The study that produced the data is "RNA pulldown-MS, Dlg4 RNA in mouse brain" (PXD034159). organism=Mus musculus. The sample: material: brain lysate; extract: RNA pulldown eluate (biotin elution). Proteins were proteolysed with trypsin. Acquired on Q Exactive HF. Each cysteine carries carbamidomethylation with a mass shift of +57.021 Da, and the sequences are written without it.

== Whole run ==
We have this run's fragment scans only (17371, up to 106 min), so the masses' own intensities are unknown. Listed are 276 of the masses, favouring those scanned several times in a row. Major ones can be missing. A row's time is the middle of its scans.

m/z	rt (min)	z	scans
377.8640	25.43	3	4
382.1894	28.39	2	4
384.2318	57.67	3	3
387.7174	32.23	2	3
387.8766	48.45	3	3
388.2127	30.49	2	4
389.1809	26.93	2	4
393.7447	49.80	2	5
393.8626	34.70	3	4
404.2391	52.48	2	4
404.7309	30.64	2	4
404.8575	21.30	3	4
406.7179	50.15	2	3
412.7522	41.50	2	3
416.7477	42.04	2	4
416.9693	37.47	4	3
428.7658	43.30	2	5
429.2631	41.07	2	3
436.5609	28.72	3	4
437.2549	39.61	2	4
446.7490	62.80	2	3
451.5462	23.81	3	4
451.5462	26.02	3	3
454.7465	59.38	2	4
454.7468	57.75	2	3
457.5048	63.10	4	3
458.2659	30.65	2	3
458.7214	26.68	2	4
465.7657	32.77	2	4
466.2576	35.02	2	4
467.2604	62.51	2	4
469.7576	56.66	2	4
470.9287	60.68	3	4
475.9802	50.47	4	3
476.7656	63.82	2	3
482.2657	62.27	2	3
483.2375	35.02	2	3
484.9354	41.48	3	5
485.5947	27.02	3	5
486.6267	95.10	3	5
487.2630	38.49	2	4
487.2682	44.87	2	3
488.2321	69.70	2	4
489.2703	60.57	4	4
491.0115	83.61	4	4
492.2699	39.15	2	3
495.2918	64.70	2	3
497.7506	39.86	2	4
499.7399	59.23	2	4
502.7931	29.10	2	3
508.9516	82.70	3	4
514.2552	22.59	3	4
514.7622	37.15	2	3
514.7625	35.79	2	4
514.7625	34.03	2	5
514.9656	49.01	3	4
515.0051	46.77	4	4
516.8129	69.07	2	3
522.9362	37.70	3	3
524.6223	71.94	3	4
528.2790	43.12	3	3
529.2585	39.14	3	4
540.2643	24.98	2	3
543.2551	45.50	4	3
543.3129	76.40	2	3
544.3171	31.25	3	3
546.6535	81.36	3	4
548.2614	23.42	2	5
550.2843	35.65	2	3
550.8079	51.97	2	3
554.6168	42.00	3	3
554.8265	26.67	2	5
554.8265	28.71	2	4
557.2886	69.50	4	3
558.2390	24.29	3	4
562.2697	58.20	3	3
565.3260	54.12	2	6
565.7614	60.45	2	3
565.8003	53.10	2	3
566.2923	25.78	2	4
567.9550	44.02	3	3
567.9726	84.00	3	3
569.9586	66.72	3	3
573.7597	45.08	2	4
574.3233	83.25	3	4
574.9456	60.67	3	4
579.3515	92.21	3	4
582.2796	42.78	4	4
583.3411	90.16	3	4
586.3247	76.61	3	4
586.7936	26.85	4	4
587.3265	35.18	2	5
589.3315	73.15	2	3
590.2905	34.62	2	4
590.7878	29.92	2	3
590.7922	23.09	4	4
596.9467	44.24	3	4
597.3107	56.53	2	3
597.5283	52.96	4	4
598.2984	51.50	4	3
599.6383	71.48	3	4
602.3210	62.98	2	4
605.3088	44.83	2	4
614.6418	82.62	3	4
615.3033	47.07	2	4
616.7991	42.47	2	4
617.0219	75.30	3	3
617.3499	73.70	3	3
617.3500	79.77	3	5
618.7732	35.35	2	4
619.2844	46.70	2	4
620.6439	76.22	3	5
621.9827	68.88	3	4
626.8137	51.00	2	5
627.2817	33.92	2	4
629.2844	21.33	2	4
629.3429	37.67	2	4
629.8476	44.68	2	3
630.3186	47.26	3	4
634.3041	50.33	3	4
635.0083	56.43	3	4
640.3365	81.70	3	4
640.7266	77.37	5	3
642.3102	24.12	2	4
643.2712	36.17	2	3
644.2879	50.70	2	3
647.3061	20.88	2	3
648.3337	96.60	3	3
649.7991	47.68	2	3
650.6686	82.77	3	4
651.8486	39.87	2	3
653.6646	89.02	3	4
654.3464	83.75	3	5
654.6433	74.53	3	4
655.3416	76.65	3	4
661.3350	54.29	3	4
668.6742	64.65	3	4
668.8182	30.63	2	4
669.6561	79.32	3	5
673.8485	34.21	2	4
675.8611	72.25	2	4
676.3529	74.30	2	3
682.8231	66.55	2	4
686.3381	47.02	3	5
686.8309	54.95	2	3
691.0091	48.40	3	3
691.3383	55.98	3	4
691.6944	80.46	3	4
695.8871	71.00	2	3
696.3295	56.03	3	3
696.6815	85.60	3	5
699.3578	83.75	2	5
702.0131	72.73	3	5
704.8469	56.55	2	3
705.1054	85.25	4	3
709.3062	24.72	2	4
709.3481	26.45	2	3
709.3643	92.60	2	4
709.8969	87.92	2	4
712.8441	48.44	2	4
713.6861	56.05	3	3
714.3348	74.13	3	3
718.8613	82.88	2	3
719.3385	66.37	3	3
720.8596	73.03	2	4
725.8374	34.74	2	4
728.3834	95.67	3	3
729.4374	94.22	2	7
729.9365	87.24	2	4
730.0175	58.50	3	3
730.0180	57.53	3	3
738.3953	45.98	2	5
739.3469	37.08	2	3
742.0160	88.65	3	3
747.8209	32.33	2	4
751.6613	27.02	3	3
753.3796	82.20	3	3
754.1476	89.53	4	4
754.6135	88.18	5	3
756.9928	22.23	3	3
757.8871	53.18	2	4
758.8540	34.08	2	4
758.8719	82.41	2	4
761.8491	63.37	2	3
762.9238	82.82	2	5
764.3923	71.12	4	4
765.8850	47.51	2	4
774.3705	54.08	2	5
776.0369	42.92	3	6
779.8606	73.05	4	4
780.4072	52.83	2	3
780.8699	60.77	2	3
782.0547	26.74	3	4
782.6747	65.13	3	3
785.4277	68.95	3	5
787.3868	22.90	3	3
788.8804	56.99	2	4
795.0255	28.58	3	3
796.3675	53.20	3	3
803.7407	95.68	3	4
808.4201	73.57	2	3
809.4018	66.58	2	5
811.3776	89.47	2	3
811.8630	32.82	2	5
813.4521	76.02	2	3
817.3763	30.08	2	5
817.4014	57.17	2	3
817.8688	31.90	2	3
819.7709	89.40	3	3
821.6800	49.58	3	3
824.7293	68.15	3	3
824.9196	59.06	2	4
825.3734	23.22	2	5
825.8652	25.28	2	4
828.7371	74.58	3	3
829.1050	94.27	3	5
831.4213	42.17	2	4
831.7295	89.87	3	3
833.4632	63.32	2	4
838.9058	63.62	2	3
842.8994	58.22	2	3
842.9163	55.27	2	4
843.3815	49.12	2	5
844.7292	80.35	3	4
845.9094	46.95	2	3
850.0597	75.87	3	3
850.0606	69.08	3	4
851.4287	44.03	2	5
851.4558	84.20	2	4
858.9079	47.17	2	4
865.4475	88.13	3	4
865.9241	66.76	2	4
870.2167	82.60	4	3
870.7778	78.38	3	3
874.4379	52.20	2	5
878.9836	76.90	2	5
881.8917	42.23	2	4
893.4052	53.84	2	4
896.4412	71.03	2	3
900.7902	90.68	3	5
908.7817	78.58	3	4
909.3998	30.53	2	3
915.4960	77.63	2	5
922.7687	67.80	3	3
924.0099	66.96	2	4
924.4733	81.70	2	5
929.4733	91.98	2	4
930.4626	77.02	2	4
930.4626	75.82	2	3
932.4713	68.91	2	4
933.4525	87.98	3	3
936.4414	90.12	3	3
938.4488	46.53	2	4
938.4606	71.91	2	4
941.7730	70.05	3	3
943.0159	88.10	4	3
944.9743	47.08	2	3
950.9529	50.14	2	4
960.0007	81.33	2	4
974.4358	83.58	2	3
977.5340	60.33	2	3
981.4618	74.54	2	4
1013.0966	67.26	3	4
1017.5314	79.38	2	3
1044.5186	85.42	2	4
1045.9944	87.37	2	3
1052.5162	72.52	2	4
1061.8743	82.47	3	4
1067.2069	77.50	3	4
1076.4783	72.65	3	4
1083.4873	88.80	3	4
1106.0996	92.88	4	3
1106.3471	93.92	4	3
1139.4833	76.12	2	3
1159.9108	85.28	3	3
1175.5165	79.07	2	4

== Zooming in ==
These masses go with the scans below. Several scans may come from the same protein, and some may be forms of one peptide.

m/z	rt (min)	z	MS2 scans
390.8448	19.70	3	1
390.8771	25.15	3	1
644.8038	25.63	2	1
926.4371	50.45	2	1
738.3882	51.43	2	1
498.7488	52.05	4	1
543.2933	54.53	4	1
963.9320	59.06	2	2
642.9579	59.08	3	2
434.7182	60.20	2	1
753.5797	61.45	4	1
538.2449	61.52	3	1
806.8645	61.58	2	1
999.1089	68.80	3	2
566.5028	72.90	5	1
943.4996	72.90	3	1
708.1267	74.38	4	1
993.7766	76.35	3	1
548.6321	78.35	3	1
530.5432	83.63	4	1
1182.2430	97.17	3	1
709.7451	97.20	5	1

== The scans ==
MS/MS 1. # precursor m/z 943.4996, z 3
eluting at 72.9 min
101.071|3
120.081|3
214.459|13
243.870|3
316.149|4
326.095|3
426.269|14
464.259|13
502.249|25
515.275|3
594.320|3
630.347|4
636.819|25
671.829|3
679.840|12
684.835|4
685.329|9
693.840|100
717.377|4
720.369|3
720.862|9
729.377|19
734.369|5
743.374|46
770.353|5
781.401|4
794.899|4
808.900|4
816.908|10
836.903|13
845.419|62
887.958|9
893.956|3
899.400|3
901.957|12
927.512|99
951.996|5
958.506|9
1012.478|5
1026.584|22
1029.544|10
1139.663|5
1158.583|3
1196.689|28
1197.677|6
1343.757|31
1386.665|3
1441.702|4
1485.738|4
Peptide call: TELHLNHLAENNVFGIVPLSKPEEK (prob. 0.99)
Source protein: Unconventional myosin-XVIIIa (Myo18a, Q9JMH9)
Ions assigned: 693.840: b12²⁺, 927.512: y8, 845.419: b7, 743.374: b13²⁺, 1343.757: y12, 1196.689: y11, 502.249: y4, 636.819: b11²⁺, 1026.584: y9, 426.269: PLSK internal, 836.903: b15-NH3²⁺, 464.259: y8²⁺, 901.957: b16²⁺, 1029.544: b9, 816.908: b14²⁺, 958.506: b8, 685.329: b12-NH3²⁺, 1139.663: y10, 734.369: b13-H2O²⁺, 717.377: y6, 1485.738: b13, 630.347: y5, 684.835: b12-H2O²⁺, 1386.665: b12, 594.320: b5, 1158.583: b10, 515.275: b9²⁺, 120.081: imm. F

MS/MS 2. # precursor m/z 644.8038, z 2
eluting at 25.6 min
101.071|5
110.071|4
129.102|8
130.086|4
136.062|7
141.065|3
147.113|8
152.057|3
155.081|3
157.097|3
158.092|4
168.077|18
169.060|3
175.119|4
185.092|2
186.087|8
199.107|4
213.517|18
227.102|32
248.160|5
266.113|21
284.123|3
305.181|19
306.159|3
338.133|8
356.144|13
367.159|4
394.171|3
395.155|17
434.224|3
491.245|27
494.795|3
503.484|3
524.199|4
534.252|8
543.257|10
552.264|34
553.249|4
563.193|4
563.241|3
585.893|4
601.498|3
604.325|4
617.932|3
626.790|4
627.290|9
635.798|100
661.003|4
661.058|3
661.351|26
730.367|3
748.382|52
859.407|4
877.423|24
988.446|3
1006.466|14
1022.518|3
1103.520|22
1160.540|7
Peptide call: QGPEESGLGEGTK (prob. 0.99)
Source protein: Unconventional myosin-XVIIIa (Myo18a, Q9JMH9)
Ions assigned: 635.798: p-H2O²⁺, 748.382: y8, 552.264: y11²⁺, 227.102: PE internal, 491.245: y5, 661.351: y7, 877.423: y9, 1103.520: y11, 266.113: b3-NH3, 305.181: y3, 168.077: b2-H2O, 395.155: b4-NH3, 1006.466: y10, 356.144: PEE internal, 543.257: y11-H2O²⁺, 147.113: y1, 338.133: PEE-H2O internal, 186.087: b2, 129.102: y1-H2O, 1160.540: y12, 101.071: a1, 248.160: y2, 859.407: y9-H2O, 604.325: y6, 130.086: y1-NH3, 524.199: b5-NH3, 158.092: a2, 199.107: PE-CO internal, 169.060: b2-NH3, 394.171: b4-H2O, 434.224: y4, 730.367: y8-H2O, 155.081: GP internal, 284.123: GPE internal

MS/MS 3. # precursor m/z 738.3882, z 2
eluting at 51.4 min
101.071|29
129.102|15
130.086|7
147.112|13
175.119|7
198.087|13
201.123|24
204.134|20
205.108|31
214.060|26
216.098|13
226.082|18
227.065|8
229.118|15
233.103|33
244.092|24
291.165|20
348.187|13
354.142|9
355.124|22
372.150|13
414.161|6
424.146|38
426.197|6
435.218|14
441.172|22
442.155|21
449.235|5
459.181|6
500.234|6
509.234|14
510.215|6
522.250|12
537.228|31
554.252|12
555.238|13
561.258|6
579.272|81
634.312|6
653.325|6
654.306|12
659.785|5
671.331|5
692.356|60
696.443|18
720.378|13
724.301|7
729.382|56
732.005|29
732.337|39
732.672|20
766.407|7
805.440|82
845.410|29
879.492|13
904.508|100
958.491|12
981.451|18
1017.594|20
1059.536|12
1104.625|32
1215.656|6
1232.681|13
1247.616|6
Peptide call: QDQSIVLLGSSGSGK (prob. 0.99)
Source protein: Unconventional myosin-XVIIIa (Myo18a, Q9JMH9)
Ions assigned: 904.508: y10, 805.440: y9, 579.272: y7, 692.356: y8, 729.382: p-H2O²⁺, 1104.625: y12, 101.071: a1, 201.123: SI internal, 244.092: b2, 355.124: b3-NH3, 441.172: b4-H2O, 442.155: b4-NH3, 1017.594: y11, 291.165: y3, 204.134: y2, 226.082: b2-H2O, 129.102: y1-H2O, 435.218: y5, 879.492: b8-H2O, 555.238: b5-NH3, 348.187: y4, 372.150: b3, 147.112: y1, 216.098: a2, 1232.681: y13, 554.252: b5-H2O, 654.306: b6-NH3, 522.250: y6, 354.142: b3-H2O, 227.065: b2-NH3, 766.407: b7-H2O, 130.086: y1-NH3, 653.325: b6-H2O, 561.258: y7-H2O, 459.181: b4, 1215.656: y13-NH3, 671.331: b6

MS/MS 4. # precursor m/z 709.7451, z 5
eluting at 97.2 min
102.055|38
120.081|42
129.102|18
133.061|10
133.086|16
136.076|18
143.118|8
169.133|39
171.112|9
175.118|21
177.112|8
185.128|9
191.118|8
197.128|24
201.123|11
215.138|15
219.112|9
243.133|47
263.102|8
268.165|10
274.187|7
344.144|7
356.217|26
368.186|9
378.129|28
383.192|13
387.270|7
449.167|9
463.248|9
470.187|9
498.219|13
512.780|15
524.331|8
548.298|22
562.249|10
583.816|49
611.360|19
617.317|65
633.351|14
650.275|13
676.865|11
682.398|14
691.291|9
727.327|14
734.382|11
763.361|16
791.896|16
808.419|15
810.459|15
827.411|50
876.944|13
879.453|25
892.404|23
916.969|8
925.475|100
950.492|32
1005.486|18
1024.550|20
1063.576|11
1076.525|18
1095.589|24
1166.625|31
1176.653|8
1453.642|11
Peptide call: YKEDNIELAFDDLEPVADDSVAAVDQASHLVR (prob. 0.99)
Source protein: Unconventional myosin-XVIIIa (Myo18a, Q9JMH9)
Ions assigned: 925.475: y8, 617.317: y18³⁺, 827.411: y16²⁺, 583.816: y11²⁺, 243.133: IE internal, 120.081: imm. F, 169.133: PV-CO internal, 102.055: imm. E, 1166.625: y11, 378.129: FDD internal, 356.217: IEL internal, 197.128: PV internal, 1095.589: y10, 892.404: b7, 548.298: y10²⁺, 175.118: y1, 1024.550: y9, 611.360: y5, 1005.486: b8, 136.076: imm. Y, 1076.525: b9, 763.361: b6, 791.896: y15²⁺, 215.138: IE-CO internal, 810.459: y7, 512.780: y9²⁺, 682.398: y6, 633.351: y12²⁺, 727.327: b12²⁺, 383.192: PVAD internal, 498.219: PVADD internal, 650.275: b5, 876.944: y17²⁺, 734.382: y14²⁺, 676.865: y13²⁺, 1453.642: b12, 268.165: PVA internal, 449.167: AFDD internal, 463.248: y8²⁺, 219.112: AF internal, 171.112: VA internal, 185.128: LA internal, 263.102: FD internal, 524.331: y4, 143.118: VA-CO internal, 191.118: AF-CO internal, 274.187: y2, 387.270: y3, 344.144: DDL internal

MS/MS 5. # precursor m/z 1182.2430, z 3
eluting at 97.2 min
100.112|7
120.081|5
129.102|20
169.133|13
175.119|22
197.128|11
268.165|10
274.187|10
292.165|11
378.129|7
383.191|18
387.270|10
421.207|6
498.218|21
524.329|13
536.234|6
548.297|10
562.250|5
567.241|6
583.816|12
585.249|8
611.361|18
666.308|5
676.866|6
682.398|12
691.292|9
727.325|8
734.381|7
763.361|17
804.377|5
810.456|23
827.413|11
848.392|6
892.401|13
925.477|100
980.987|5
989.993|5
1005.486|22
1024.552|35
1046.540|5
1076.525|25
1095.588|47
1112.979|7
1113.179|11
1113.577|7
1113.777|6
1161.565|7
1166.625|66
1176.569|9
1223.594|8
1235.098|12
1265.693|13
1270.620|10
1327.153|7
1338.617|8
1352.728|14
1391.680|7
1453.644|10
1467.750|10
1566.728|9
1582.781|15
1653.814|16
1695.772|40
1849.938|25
Same neutral mass as scan 4, in a different charge state and at about the same time. Shared peaks include scan 4's y9, y10, y10²⁺, y11, y11²⁺, y13²⁺, y14²⁺ and y16²⁺.
Peptide call: YKEDNIELAFDDLEPVADDSVAAVDQASHLVR (prob. 0.98)
Source protein: Unconventional myosin-XVIIIa (Myo18a, Q9JMH9)
Ions assigned: 925.477: y8, 1166.625: y11, 1095.588: y10, 1695.772: b14, 1024.552: y9, 1849.938: y18, 1076.525: b9, 810.456: y7, 175.119: y1, 1005.486: b8, 498.218: PVADD internal, 611.361: y5, 383.191: PVAD internal, 763.361: b6, 1653.814: y16, 1582.781: y15, 1352.728: y13, 892.401: b7, 1265.693: y12, 524.329: y4, 169.133: PV-CO internal, 682.398: y6, 583.816: y11²⁺, 1235.098: y23²⁺, 827.413: y16²⁺, 197.128: PV internal, 292.165: b2, 274.187: y2, 387.270: y3, 268.165: PVA internal, 1270.620: y24²⁺, 548.297: y10²⁺, 1453.644: b12, 1467.750: y14, 1176.569: p-NH3³⁺, 1566.728: b13, 1223.594: b10, 727.325: b12²⁺, 585.249: PVADDS internal, 1338.617: b11, 734.381: y14²⁺, 1327.153: y25²⁺, 1391.680: y26²⁺, 378.129: FDD internal, 1161.565: y22²⁺, 536.234: b4, 676.866: y13²⁺, 848.392: b14²⁺, 421.207: b3, 120.081: imm. F, 989.993: y19²⁺, 980.987: y19-H2O²⁺, 1046.540: y20²⁺

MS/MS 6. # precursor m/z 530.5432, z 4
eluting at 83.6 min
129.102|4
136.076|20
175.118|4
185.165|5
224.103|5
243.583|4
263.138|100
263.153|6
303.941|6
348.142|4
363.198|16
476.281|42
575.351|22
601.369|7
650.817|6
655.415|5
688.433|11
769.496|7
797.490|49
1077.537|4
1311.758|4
Peptide call: YGASLLHTYAGPSLLVLSTR (prob. 0.90)
Source protein: Unconventional myosin-XVIIIa (Myo18a, Q9JMH9)
Ions assigned: 476.281: y4, 575.351: y5, 136.076: imm. Y, 363.198: y3, 688.433: y6, 650.817: b13-H2O²⁺, 1077.537: b10, 175.118: y1

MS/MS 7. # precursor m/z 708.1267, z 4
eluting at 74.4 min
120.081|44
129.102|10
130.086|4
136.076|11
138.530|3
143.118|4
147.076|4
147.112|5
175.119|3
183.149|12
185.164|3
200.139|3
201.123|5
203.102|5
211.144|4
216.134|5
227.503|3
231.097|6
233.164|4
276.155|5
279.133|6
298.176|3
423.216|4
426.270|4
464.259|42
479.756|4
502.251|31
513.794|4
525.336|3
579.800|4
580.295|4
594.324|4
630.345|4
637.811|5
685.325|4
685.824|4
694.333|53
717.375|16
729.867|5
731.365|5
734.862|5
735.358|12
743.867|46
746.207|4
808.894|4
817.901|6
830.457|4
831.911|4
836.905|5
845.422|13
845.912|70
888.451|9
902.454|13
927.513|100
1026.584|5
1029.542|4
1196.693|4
Against scan 1, this peptide measures about 1.00 Da heavier. Recurring here: that scan's b9, y4, y5, y6, y8, y8²⁺, y9 and y11. Shifted by that mass, divided by the ion's charge: scan 1's b12²⁺ to 694.333, b13²⁺ to 743.867, b16²⁺ to 902.454.
Peptide call: TELHLNHLAENN[+0.9840]VFGIVPLSKPEEK (prob. 0.65) / TELHLNHLAEN[+0.9840]NVFGIVPLSKPEEK (prob. 0.30)
Same sequence; the site is what is uncertain.
Source protein: Unconventional myosin-XVIIIa (Myo18a, Q9JMH9)
Ions assigned for the first candidate: 927.513: y8, 845.912: b15²⁺, 694.333: b12²⁺, 743.867: b13²⁺, 120.081: imm. F, 464.259: y8²⁺, 502.251: y4, 717.375: y6, 845.422: b7, 902.454: b16²⁺, 735.358: b13-NH3²⁺, 183.149: PL-CO internal, 129.102: y1-H2O, 231.097: b2, 203.102: y3²⁺, 734.862: b13-H2O²⁺, 1026.584: y9, 147.112: y1, 276.155: y2, 836.905: b15-H2O²⁺, 201.123: LS internal, 216.134: SK internal, 685.824: b12-NH3²⁺, 426.270: PLSK internal, 211.144: PL internal, 808.894: b14-NH3²⁺, 830.457: y7, 594.324: b5, 685.325: b12-H2O²⁺, 479.756: b8²⁺, 630.345: y5, 513.794: y9²⁺, 423.216: b7²⁺, 130.086: y1-NH3, 1029.542: b9, 1196.693: y11, 579.800: b10²⁺, 298.176: PLS internal

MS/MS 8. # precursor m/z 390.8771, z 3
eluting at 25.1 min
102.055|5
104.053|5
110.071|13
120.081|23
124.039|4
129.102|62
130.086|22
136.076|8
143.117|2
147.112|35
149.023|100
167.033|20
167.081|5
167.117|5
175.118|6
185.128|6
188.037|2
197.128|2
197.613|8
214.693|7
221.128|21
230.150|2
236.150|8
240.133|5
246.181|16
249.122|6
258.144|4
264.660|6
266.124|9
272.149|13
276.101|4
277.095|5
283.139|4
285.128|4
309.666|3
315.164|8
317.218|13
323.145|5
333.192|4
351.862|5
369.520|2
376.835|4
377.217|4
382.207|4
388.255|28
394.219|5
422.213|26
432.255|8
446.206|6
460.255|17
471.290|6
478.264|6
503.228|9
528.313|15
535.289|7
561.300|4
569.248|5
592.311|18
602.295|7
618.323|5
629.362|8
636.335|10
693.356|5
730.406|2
Peptide call: KTFTTGM[+15.9949]AAVK (prob. 0.99)
Source protein: Unconventional myosin-XVIIIa (Myo18a, Q9JMH9)
Ions assigned: 129.102: y1-H2O, 147.112: y1, 388.255: y4, 120.081: imm. F, 130.086: y1-NH3, 592.311: y6, 460.255: b4-H2O, 246.181: y2, 528.313: y6-CH4SO, 317.218: y3, 636.335: b6, 629.362: y7-CH4SO, 535.289: y5, 471.290: y5-CH4SO, 478.264: b4, 618.323: b6-H2O, 104.053: imm. M, 693.356: y7, 276.101: GM[+15.9949]A internal, 561.300: b5-H2O, 377.217: b3, 309.666: b6-H2O²⁺, 230.150: b2, 730.406: y8-CH4SO

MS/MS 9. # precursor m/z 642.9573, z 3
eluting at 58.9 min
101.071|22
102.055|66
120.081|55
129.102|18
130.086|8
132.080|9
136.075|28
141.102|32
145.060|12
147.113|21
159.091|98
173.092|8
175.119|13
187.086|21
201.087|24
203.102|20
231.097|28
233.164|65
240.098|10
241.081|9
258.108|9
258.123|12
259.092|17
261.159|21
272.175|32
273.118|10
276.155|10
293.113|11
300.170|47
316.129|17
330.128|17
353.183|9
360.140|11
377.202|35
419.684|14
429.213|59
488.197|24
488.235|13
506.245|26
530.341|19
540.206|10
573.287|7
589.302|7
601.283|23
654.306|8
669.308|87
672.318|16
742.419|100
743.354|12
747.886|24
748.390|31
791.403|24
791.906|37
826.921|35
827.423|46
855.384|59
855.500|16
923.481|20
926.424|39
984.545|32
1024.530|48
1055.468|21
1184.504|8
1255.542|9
Peptide call: TEEQIAAEEAWYETEK (prob. 0.99)
Source protein: Unconventional myosin-XVIIIa (Myo18a, Q9JMH9)
Ions assigned: 159.091: imm. W, 669.308: y5, 102.055: imm. E, 855.384: y6, 926.424: y7, 377.202: y3, 136.075: imm. Y, 231.097: b2, 506.245: y4, 488.197: b4, 601.283: b5, 101.071: imm. Q, 1055.468: y8, 147.113: y1, 203.102: a2, 129.102: y1-H2O, 330.128: AEE internal, 672.318: b6, 419.684: y6-NH3²⁺, 488.235: y4-H2O, 743.354: b7, 360.140: b3, 276.155: y2, 1255.542: y10, 130.086: y1-NH3, 1184.504: y9, 654.306: b6-H2O, 573.287: a5
Apparently also in the isolation window: IWEIPDGGLKR (2+), giving 175.119: y1, 300.170: b2, 429.213: b3, 530.341: y5, 742.419: y7, 855.500: y8, 984.545: y9

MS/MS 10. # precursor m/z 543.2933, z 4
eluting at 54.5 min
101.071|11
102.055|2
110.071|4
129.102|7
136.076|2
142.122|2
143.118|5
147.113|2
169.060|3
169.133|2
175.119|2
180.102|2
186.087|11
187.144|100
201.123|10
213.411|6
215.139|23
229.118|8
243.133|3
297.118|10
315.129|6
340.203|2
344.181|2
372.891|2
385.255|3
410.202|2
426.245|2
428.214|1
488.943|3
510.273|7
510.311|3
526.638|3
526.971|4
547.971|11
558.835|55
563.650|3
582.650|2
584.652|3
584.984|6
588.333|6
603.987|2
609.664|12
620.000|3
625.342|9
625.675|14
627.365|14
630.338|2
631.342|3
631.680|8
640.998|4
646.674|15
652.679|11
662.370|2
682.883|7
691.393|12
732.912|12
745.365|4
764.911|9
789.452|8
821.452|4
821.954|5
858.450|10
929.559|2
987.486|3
Peptide call: TLEGQLM[+15.9949]QHPGLGIPRPGPR (prob. 0.99)
Source protein: Unconventional myosin-XVIIIa (Myo18a, Q9JMH9)
Ions assigned: 187.144: a2, 558.835: y11²⁺, 215.139: b2, 627.365: y12²⁺, 691.393: y13²⁺, 732.912: y14-CH4SO²⁺, 609.664: y17³⁺, 101.071: imm. Q, 652.679: y18³⁺, 547.971: y15³⁺, 186.087: GQ internal, 297.118: EGQ-H2O internal, 764.911: y14²⁺, 789.452: y15-CH4SO²⁺, 510.273: y14³⁺, 682.883: y13-NH3²⁺, 315.129: EGQ internal, 821.954: y15²⁺ iso1, 821.452: y15²⁺, 110.071: imm. H, 243.133: LE internal, 510.311: y10²⁺, 426.245: y4, 340.203: y6²⁺, 175.119: y1, 102.055: imm. E, 662.370: y6-NH3, 344.181: b3, 372.891: y11³⁺, 428.214: LEGQ internal
Apparently also in the isolation window: VELDNMPLR (2+), giving 229.118: b2, 385.255: y3, 630.338: y5, 745.365: y6, 858.450: y7, 987.486: y8

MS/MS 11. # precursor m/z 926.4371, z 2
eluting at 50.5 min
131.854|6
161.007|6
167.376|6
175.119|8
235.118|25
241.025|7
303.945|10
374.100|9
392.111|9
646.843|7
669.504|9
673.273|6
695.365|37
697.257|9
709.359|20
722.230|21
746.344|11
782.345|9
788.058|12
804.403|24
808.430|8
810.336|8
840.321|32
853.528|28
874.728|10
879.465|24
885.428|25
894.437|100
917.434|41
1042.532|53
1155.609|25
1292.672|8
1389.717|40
Peptide call: EDM[+15.9949]APHIYAVAQTAYR (prob. 0.99)
Source protein: Unconventional myosin-XVIIIa (Myo18a, Q9JMH9)
Ions assigned: 894.437: p-CH4SO²⁺, 1042.532: y9, 917.434: p-H2O²⁺, 1389.717: y12, 695.365: y12²⁺, 235.118: PH internal, 1155.609: y10, 879.465: y8, 804.403: y14²⁺, 709.359: y6, 746.344: b7-CH4SO, 782.345: a7, 392.111: b3, 697.257: b6, 374.100: b3-H2O, 810.336: b7, 1292.672: y11, 808.430: y7, 175.119: y1, 646.843: y11²⁺

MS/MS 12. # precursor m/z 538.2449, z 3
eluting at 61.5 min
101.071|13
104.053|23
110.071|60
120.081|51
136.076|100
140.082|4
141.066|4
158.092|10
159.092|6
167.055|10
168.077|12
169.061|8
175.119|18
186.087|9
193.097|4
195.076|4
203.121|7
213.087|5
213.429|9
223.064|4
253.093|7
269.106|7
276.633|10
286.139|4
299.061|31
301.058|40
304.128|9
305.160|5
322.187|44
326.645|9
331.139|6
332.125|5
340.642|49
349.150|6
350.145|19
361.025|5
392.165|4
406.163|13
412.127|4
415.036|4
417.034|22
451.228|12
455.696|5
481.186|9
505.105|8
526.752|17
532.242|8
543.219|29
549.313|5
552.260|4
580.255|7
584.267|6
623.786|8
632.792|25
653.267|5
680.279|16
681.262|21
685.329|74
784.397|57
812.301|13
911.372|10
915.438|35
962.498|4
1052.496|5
Peptide call: QGYPDHMVFSEFR (prob. 0.99)
Source protein: Unconventional myosin-XVIIIa (Myo18a, Q9JMH9)
Ions assigned: 136.076: imm. Y, 685.329: y5, 110.071: imm. H, 784.397: y6, 120.081: imm. F, 340.642: b6-H2O²⁺, 322.187: y2, 915.438: y7, 543.219: b5-H2O, 632.792: y10²⁺, 104.053: imm. M, 681.262: b6-NH3, 350.145: PDH internal, 175.119: y1, 526.752: y8²⁺, 680.279: b6-H2O, 812.301: b7-NH3, 406.163: b7-H2O²⁺, 101.071: a1, 168.077: b2-H2O, 451.228: y3, 911.372: b8-NH3, 158.092: a2, 481.186: PDHM internal, 186.087: b2, 169.061: b2-NH3, 623.786: y10-H2O²⁺, 532.242: p-H2O³⁺, 269.106: HM internal, 580.255: PDHMV internal, 253.093: DH internal, 584.267: y9²⁺, 331.139: b3-H2O, 349.150: b3, 213.087: PD internal, 305.160: y2-NH3, 1052.496: y8, 332.125: b3-NH3, 455.696: b8-H2O²⁺

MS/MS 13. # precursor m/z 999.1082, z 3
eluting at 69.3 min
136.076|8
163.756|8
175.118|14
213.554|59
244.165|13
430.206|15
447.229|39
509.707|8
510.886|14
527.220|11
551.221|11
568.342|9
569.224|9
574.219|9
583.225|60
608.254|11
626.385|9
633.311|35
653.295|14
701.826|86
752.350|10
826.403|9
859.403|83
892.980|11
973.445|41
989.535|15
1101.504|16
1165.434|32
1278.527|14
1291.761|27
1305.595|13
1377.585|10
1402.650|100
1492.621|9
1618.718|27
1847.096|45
Peptide call: SSQHSLCSMM[+15.9949]IVDTPGFQNPEWGGSAR (prob. 0.65) / SSQHSLCSM[+15.9949]MIVDTPGFQNPEWGGSAR (prob. 0.30)
Same sequence; the site is what is uncertain.
Source protein: Unconventional myosin-XVIIIa (Myo18a, Q9JMH9)
Ions assigned for the first candidate: 1402.650: y13, 701.826: y13²⁺, 859.403: y8, 583.225: b10²⁺, 973.445: y9, 447.229: y5, 633.311: y6, 1165.434: b10, 1618.718: y15, 1101.504: y10, 430.206: y8²⁺, 653.295: y12²⁺, 1278.527: b11, 175.118: y1, 1305.595: y12, 527.220: b5, 1377.585: b12, 752.350: y14²⁺, 1492.621: b13, 574.219: b10-H2O²⁺, 509.707: b9²⁺

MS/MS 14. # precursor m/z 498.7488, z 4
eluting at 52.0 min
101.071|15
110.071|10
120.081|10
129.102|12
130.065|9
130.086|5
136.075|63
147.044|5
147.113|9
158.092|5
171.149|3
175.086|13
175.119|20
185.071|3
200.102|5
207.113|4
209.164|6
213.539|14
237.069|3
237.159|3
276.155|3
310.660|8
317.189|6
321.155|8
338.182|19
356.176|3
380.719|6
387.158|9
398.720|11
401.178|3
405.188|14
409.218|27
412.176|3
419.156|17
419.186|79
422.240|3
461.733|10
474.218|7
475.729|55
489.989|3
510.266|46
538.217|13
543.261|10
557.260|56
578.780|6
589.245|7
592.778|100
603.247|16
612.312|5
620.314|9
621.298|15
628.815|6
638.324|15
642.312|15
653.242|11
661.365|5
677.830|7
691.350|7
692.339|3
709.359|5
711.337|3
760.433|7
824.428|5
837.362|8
Compared with scan 11, this peptide measures about 140.11 Da heavier. Shared peaks include that scan's y1 and y6. Shifted by that mass: that scan's b6 to 837.362 (b7 here).
Peptide call: REDMAPHIYAVAQTAYR (prob. 0.99)
Source protein: Unconventional myosin-XVIIIa (Myo18a, Q9JMH9)
Ions assigned: 592.778: b10²⁺, 419.186: b7²⁺, 136.075: imm. Y, 557.260: b9²⁺, 475.729: b8²⁺, 510.266: y4, 409.218: y3, 175.119: y1, 338.182: y2, 621.298: y5-NH3, 638.324: y5, 101.071: imm. Q, 642.312: b11²⁺, 110.071: imm. H, 620.314: y5-H2O, 837.362: b7, 310.660: y5-H2O²⁺, 321.155: y2-NH3, 691.350: y6-H2O, 677.830: b12²⁺, 709.359: y6, 200.102: AQ internal, 158.092: y1-NH3, 692.339: y6-NH3, 401.178: b3

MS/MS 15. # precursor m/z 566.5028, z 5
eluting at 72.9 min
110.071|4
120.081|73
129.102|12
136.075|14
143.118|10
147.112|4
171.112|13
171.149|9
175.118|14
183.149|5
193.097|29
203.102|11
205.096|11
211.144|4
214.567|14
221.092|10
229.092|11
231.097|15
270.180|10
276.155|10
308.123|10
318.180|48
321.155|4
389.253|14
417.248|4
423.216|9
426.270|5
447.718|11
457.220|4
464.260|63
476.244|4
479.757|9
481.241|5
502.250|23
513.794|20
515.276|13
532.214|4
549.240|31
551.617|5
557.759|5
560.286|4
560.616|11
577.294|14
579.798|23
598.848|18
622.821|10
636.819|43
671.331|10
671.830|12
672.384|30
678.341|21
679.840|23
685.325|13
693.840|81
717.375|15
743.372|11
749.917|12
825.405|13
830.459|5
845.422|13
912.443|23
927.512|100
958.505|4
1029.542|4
Same neutral mass as scan 1, in a different charge state and at about the same time. Shared peaks include scan 1's b9²⁺, b11²⁺, b12²⁺, b13²⁺, y4, y6, y8 and y8²⁺.
Peptide call: TELHLNHLAENNVFGIVPLSKPEEK (prob. 0.99)
Source protein: Unconventional myosin-XVIIIa (Myo18a, Q9JMH9)
Ions assigned: 927.512: y8, 693.840: b12²⁺, 120.081: imm. F, 464.260: y8²⁺, 318.180: FGI internal, 636.819: b11²⁺, 672.384: y12²⁺, 579.798: b10²⁺, 502.250: y4, 513.794: y9²⁺, 598.848: y11²⁺, 717.375: y6, 231.097: b2, 515.276: b9²⁺, 685.325: b12-NH3²⁺, 845.422: b7, 171.112: GI internal, 129.102: y1-H2O, 229.092: NN internal, 205.096: FG internal, 743.372: b13²⁺, 203.102: y3²⁺, 276.155: y2, 143.118: GI-CO internal, 270.180: GIV internal, 479.757: b8²⁺, 423.216: b7²⁺, 426.270: PLSK internal, 830.459: y7, 183.149: PL-CO internal, 481.241: b4, 147.112: y1, 110.071: imm. H, 417.248: VFGI internal, 1029.542: b9, 211.144: PL internal, 958.505: b8

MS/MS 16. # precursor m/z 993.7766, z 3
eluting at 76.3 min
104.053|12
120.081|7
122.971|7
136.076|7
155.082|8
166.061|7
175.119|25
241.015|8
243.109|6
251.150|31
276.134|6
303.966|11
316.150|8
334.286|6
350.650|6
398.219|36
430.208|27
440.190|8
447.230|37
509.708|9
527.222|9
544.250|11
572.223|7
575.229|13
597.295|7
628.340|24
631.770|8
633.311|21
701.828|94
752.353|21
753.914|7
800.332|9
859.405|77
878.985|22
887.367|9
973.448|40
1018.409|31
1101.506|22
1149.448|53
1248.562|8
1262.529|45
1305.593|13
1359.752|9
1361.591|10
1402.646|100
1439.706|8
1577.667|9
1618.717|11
Peptide call: SSQHSLCSMMIVDTPGFQNPEWGGSAR (prob. 0.99)
Source protein: Unconventional myosin-XVIIIa (Myo18a, Q9JMH9)
Ions assigned: 1402.646: y13, 701.828: y13²⁺, 859.405: y8, 1149.448: b10, 1262.529: b11, 973.448: y9, 447.230: y5, 1018.409: b9, 430.208: y8²⁺, 175.119: y1, 1101.506: y10, 752.353: y14²⁺, 633.311: y6, 1305.593: y12, 575.229: b10²⁺, 104.053: imm. M, 544.250: PGFQN internal, 1618.717: y15, 1361.591: b12, 800.332: b7, 1577.667: b14, 887.367: b8, 509.708: b9²⁺, 527.222: b5, 631.770: b11²⁺, 1248.562: y11, 155.082: PG internal, 316.150: VDT internal, 440.190: b4, 120.081: imm. F, 243.109: QN internal, 276.134: FQ internal

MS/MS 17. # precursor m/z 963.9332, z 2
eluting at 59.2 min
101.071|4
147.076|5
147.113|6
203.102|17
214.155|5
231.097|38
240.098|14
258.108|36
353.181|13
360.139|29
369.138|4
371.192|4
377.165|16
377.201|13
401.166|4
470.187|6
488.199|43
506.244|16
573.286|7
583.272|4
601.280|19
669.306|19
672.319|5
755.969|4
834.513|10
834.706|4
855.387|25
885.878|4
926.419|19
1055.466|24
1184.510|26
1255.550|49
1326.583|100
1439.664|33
The same neutral mass as scan 9, in a different charge state and at about the same time. The peaks in common include that scan's y3, y4, y5, y6, y7, y8, y9 and y10.
Peptide call: TEEQIAAEEAWYETEK (prob. 0.99)
Source protein: Unconventional myosin-XVIIIa (Myo18a, Q9JMH9)
Ions assigned: 1326.583: y11, 1255.550: y10, 488.199: b4, 231.097: b2, 258.108: EQ internal, 1439.664: y12, 360.139: b3, 1184.510: y9, 855.387: y6, 1055.466: y8, 926.419: y7, 601.280: b5, 669.306: y5, 203.102: a2, 506.244: y4, 240.098: EQ-H2O internal, 377.201: y3, 353.181: EQI-H2O internal, 573.286: a5, 470.187: b4-H2O, 147.113: y1, 672.319: b6, 401.166: AAEE internal, 101.071: imm. Q, 371.192: EQI internal, 583.272: b5-H2O

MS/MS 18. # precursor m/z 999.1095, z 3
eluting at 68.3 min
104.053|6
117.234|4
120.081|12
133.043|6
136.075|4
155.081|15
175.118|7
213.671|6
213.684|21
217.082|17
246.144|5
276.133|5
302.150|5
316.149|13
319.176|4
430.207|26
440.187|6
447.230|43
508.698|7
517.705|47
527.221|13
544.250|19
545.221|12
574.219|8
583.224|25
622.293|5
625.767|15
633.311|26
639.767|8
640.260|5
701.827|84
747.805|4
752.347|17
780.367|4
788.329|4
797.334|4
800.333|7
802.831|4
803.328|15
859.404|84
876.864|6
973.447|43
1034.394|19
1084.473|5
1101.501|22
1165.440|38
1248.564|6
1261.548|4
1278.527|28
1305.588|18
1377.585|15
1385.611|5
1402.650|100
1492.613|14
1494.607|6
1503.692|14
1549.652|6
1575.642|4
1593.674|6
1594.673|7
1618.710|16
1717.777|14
Against scan 16, this peptide measures about 16.00 Da heavier. Recurring here: that scan's y9, y10, y11, y12, y13, y13²⁺, y14²⁺ and y15. Shifted by that mass, divided by the ion's charge: scan 16's b9 to 1034.394, b9²⁺ to 517.705, b10 to 1165.440, b10²⁺ to 583.224, b11 to 1278.527.
Peptide call: SSQHSLCSM[+15.9949]MIVDTPGFQNPEWGGSAR (prob. 0.98)
Source protein: Unconventional myosin-XVIIIa (Myo18a, Q9JMH9)
Ions assigned: 1402.650: y13, 701.827: y13²⁺, 859.404: y8, 517.705: b9²⁺, 973.447: y9, 447.230: y5, 1165.440: b10, 1278.527: b11, 430.207: y8²⁺, 633.311: y6, 583.224: b10²⁺, 1101.501: y10, 544.250: PGFQN internal, 1034.394: b9, 1305.588: y12, 752.347: y14²⁺, 217.082: DT internal, 1618.710: y15, 155.081: PG internal, 1377.585: b12, 1492.613: b13, 1717.777: y16, 1503.692: y14, 316.149: VDT internal, 527.221: b5, 120.081: imm. F, 639.767: b11²⁺, 574.219: b10-H2O²⁺, 800.333: b7, 508.698: b9-H2O²⁺, 175.118: y1, 1594.673: b14 iso1, 104.053: imm. M, 1593.674: b14, 1248.564: y11, 133.043: imm. C(cam), 440.187: b4, 1385.611: y13-NH3, 1084.473: y10-NH3, 622.293: b6-H2O, 276.133: FQ internal, 302.150: PGF internal, 1575.642: b14-H2O, 797.334: b14²⁺, 788.329: b14-H2O²⁺

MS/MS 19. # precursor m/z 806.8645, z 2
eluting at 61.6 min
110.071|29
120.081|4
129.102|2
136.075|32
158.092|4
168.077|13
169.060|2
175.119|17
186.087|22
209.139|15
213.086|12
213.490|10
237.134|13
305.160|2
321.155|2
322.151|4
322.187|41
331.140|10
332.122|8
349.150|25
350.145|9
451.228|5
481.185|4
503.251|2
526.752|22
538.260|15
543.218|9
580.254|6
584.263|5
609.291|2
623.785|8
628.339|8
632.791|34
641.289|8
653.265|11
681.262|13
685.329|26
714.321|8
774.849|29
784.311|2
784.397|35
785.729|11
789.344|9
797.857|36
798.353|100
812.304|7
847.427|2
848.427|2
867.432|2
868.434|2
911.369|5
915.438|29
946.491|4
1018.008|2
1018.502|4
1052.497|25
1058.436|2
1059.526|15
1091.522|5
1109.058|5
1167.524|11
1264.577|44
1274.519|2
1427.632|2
The same neutral mass as scan 12, in a different charge state and at about the same time. Shared peaks include scan 12's y3, y5, y6, y7, y8, y8²⁺, y9²⁺ and y10²⁺.
Peptide call: QGYPDHMVFSEFR (prob. 0.99)
Source protein: Unconventional myosin-XVIIIa (Myo18a, Q9JMH9)
Ions assigned: 798.353: p-NH3²⁺, 1264.577: y10, 322.187: y2, 797.857: p-H2O²⁺, 784.397: y6, 632.791: y10²⁺, 136.075: imm. Y, 110.071: imm. H, 915.438: y7, 685.329: y5, 1052.497: y8, 349.150: b3, 186.087: b2, 526.752: y8²⁺, 175.119: y1, 538.260: y4, 681.262: b6-NH3, 168.077: b2-H2O, 213.086: PD internal, 1167.524: y9, 331.140: b3-H2O, 350.145: PDH internal, 543.218: b5-H2O, 332.122: b3-NH3, 623.785: y10-H2O²⁺, 714.321: y11²⁺, 812.304: b7-NH3, 580.254: PDHMV internal, 451.228: y3, 584.263: y9²⁺, 911.369: b8-NH3, 481.185: PDHM internal, 120.081: imm. F, 158.092: a2, 169.060: b2-NH3, 305.160: y2-NH3, 1427.632: y11, 1058.436: b9-NH3, 1274.519: b11-NH3, 321.155: a3

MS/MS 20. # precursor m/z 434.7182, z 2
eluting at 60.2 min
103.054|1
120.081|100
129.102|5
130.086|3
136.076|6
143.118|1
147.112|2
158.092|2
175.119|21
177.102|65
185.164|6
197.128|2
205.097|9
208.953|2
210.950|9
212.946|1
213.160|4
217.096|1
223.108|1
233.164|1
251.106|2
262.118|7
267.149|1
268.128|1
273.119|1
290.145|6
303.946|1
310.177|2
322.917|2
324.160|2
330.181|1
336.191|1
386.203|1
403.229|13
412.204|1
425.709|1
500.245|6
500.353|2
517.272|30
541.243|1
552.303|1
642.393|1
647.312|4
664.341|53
Peptide call: GFFNLN[+0.9840]R (prob. 0.99)
Source protein: Unconventional myosin-XVIIIa (Myo18a, Q9JMH9)
Ions assigned: 120.081: imm. F, 177.102: a2, 664.341: y5, 517.272: y4, 175.119: y1, 403.229: y3, 205.097: b2, 262.118: FN internal, 290.145: y2, 500.245: y4-NH3, 647.312: y5-NH3, 324.160: y5-NH3²⁺, 158.092: y1-NH3, 386.203: y3-NH3, 273.119: y2-NH3, 425.709: p-H2O²⁺

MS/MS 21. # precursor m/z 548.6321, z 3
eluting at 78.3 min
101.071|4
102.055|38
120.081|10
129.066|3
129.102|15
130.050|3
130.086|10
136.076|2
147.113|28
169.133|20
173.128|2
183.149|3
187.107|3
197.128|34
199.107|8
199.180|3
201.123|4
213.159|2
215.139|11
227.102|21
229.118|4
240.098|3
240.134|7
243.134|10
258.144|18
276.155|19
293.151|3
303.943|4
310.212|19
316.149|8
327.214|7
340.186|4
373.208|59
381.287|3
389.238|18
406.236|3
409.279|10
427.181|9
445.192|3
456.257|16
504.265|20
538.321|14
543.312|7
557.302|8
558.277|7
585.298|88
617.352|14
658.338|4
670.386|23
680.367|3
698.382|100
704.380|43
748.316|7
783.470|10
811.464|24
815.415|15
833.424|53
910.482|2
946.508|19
Peptide call: RAVEELLESLDLEK (prob. 0.99)
Source protein: Unconventional myosin-XVIIIa (Myo18a, Q9JMH9)
Ions assigned: 698.382: b6, 585.298: b5, 833.424: y7, 704.380: y6, 102.055: imm. E, 147.113: y1, 811.464: b7, 670.386: a6, 504.265: y4, 946.508: y8, 276.155: y2, 389.238: y3, 258.144: y2-H2O, 456.257: b4, 129.102: y1-H2O, 815.415: y7-H2O, 617.352: y5, 215.139: EL-CO internal, 243.134: EL internal, 130.086: y1-NH3, 783.470: a7, 316.149: SLD internal, 557.302: a5, 327.214: b3, 229.118: VE internal, 201.123: SL internal, 680.367: b6-H2O, 445.192: ESLD internal, 406.236: b7²⁺, 293.151: b5²⁺, 173.128: SL-CO internal

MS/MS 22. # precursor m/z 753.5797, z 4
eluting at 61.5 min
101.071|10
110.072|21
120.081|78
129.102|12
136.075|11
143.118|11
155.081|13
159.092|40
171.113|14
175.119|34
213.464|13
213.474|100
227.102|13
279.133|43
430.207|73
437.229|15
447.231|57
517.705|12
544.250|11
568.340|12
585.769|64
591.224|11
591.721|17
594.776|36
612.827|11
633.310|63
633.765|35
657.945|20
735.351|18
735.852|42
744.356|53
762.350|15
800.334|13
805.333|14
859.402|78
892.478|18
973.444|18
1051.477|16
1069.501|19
Compared with scan 18, the neutral mass is about 15.98 Da heavier. The peaks in common include that scan's b7, b9²⁺, y1, y5, y6, y8, y8²⁺ and y9. Moved by the same mass, divided by the ion's charge: scan 18's b10²⁺ to 591.224, b14²⁺ to 805.333.
Peptide call: SSQHSLCSM[+15.9949]M[+15.9949]IVDTPGFQNPEWGGSAR (prob. 0.90)
Source protein: Unconventional myosin-XVIIIa (Myo18a, Q9JMH9)
Ions assigned: 859.402: y8, 120.081: imm. F, 430.207: y8²⁺, 633.310: y6, 447.231: y5, 159.092: imm. W, 175.119: y1, 110.072: imm. H, 973.444: y9, 762.350: y7, 805.333: b14²⁺, 155.081: PG internal, 227.102: PE internal, 800.334: b7, 517.705: b9²⁺, 544.250: PGFQN internal, 591.224: b10²⁺, 101.071: imm. Q

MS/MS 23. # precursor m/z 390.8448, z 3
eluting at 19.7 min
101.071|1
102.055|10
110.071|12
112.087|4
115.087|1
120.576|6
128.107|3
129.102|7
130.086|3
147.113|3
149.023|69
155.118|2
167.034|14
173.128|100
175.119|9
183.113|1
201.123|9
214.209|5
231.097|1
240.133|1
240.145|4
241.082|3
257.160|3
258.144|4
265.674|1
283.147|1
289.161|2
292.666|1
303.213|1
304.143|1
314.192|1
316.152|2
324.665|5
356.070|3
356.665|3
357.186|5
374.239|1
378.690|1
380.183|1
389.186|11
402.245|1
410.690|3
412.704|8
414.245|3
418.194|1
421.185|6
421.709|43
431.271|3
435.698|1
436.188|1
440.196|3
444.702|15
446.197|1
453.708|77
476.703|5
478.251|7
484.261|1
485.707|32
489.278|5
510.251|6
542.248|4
Peptide call: SLEEM[+15.9949]SM[+15.9949]RR (prob. 0.99)
Source protein: Unconventional myosin-XVIIIa (Myo18a, Q9JMH9)
Ions assigned: 173.128: a2, 453.708: y7-CH4SO²⁺, 485.707: y7²⁺, 389.186: y6-CH4SO²⁺, 102.055: imm. E, 201.123: b2, 175.119: y1, 478.251: y3, 510.251: y8-CH4SO²⁺, 421.185: y6²⁺, 476.703: y7-H2O²⁺, 324.665: y5-CH4SO²⁺, 542.248: y8²⁺, 112.087: imm. R-NH3, 356.665: y5²⁺, 283.147: y4²⁺, 183.113: b2-H2O, 314.192: y2-NH3

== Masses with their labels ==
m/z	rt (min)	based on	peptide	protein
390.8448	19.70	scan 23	SLEEM[+15.9949]SM[+15.9949]RR	Myo18a
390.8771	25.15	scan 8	KTFTTGM[+15.9949]AAVK	Myo18a
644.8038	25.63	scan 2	QGPEESGLGEGTK	Myo18a
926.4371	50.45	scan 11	EDM[+15.9949]APHIYAVAQTAYR	Myo18a
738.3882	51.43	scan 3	QDQSIVLLGSSGSGK	Myo18a
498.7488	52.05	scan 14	REDMAPHIYAVAQTAYR	Myo18a
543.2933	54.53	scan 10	TLEGQLM[+15.9949]QHPGLGIPRPGPR	Myo18a
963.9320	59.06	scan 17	TEEQIAAEEAWYETEK	Myo18a
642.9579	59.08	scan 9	TEEQIAAEEAWYETEK	Myo18a
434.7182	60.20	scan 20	GFFNLN[+0.9840]R	Myo18a
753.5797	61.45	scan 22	SSQHSLCSM[+15.9949]M[+15.9949]IVDTPGFQNPEWGGSAR	Myo18a
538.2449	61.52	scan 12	QGYPDHMVFSEFR	Myo18a
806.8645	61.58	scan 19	QGYPDHMVFSEFR	Myo18a
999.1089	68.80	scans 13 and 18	SSQHSLCSM[+15.9949]MIVDTPGFQNPEWGGSAR	Myo18a
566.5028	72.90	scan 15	TELHLNHLAENNVFGIVPLSKPEEK	Myo18a
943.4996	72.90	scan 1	TELHLNHLAENNVFGIVPLSKPEEK	Myo18a
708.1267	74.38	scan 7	TELHLNHLAENN[+0.9840]VFGIVPLSKPEEK (site uncertain)	Myo18a
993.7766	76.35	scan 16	SSQHSLCSMMIVDTPGFQNPEWGGSAR	Myo18a
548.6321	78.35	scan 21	RAVEELLESLDLEK	Myo18a
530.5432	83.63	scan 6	YGASLLHTYAGPSLLVLSTR	Myo18a
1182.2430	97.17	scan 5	YKEDNIELAFDDLEPVADDSVAAVDQASHLVR	Myo18a
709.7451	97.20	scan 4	YKEDNIELAFDDLEPVADDSVAAVDQASHLVR	Myo18a

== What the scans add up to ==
- Scans 1, 2, 3, 4, 5, 6, 7, 8, 9, 10, 11, 12, 13, 14, 15, 16, 17, 18, 19, 20, 21, 22 and 23: 15 peptides of Unconventional myosin-XVIIIa (Myo18a, Q9JMH9). These scans cover residues 35-50, 171-190, 336-351, 429-448, 467-483, 490-504, 611-635, 731-743, 775-801, 833-864, 1003-1013, 1106-1118 and 1143-1156 of its 2050 residues.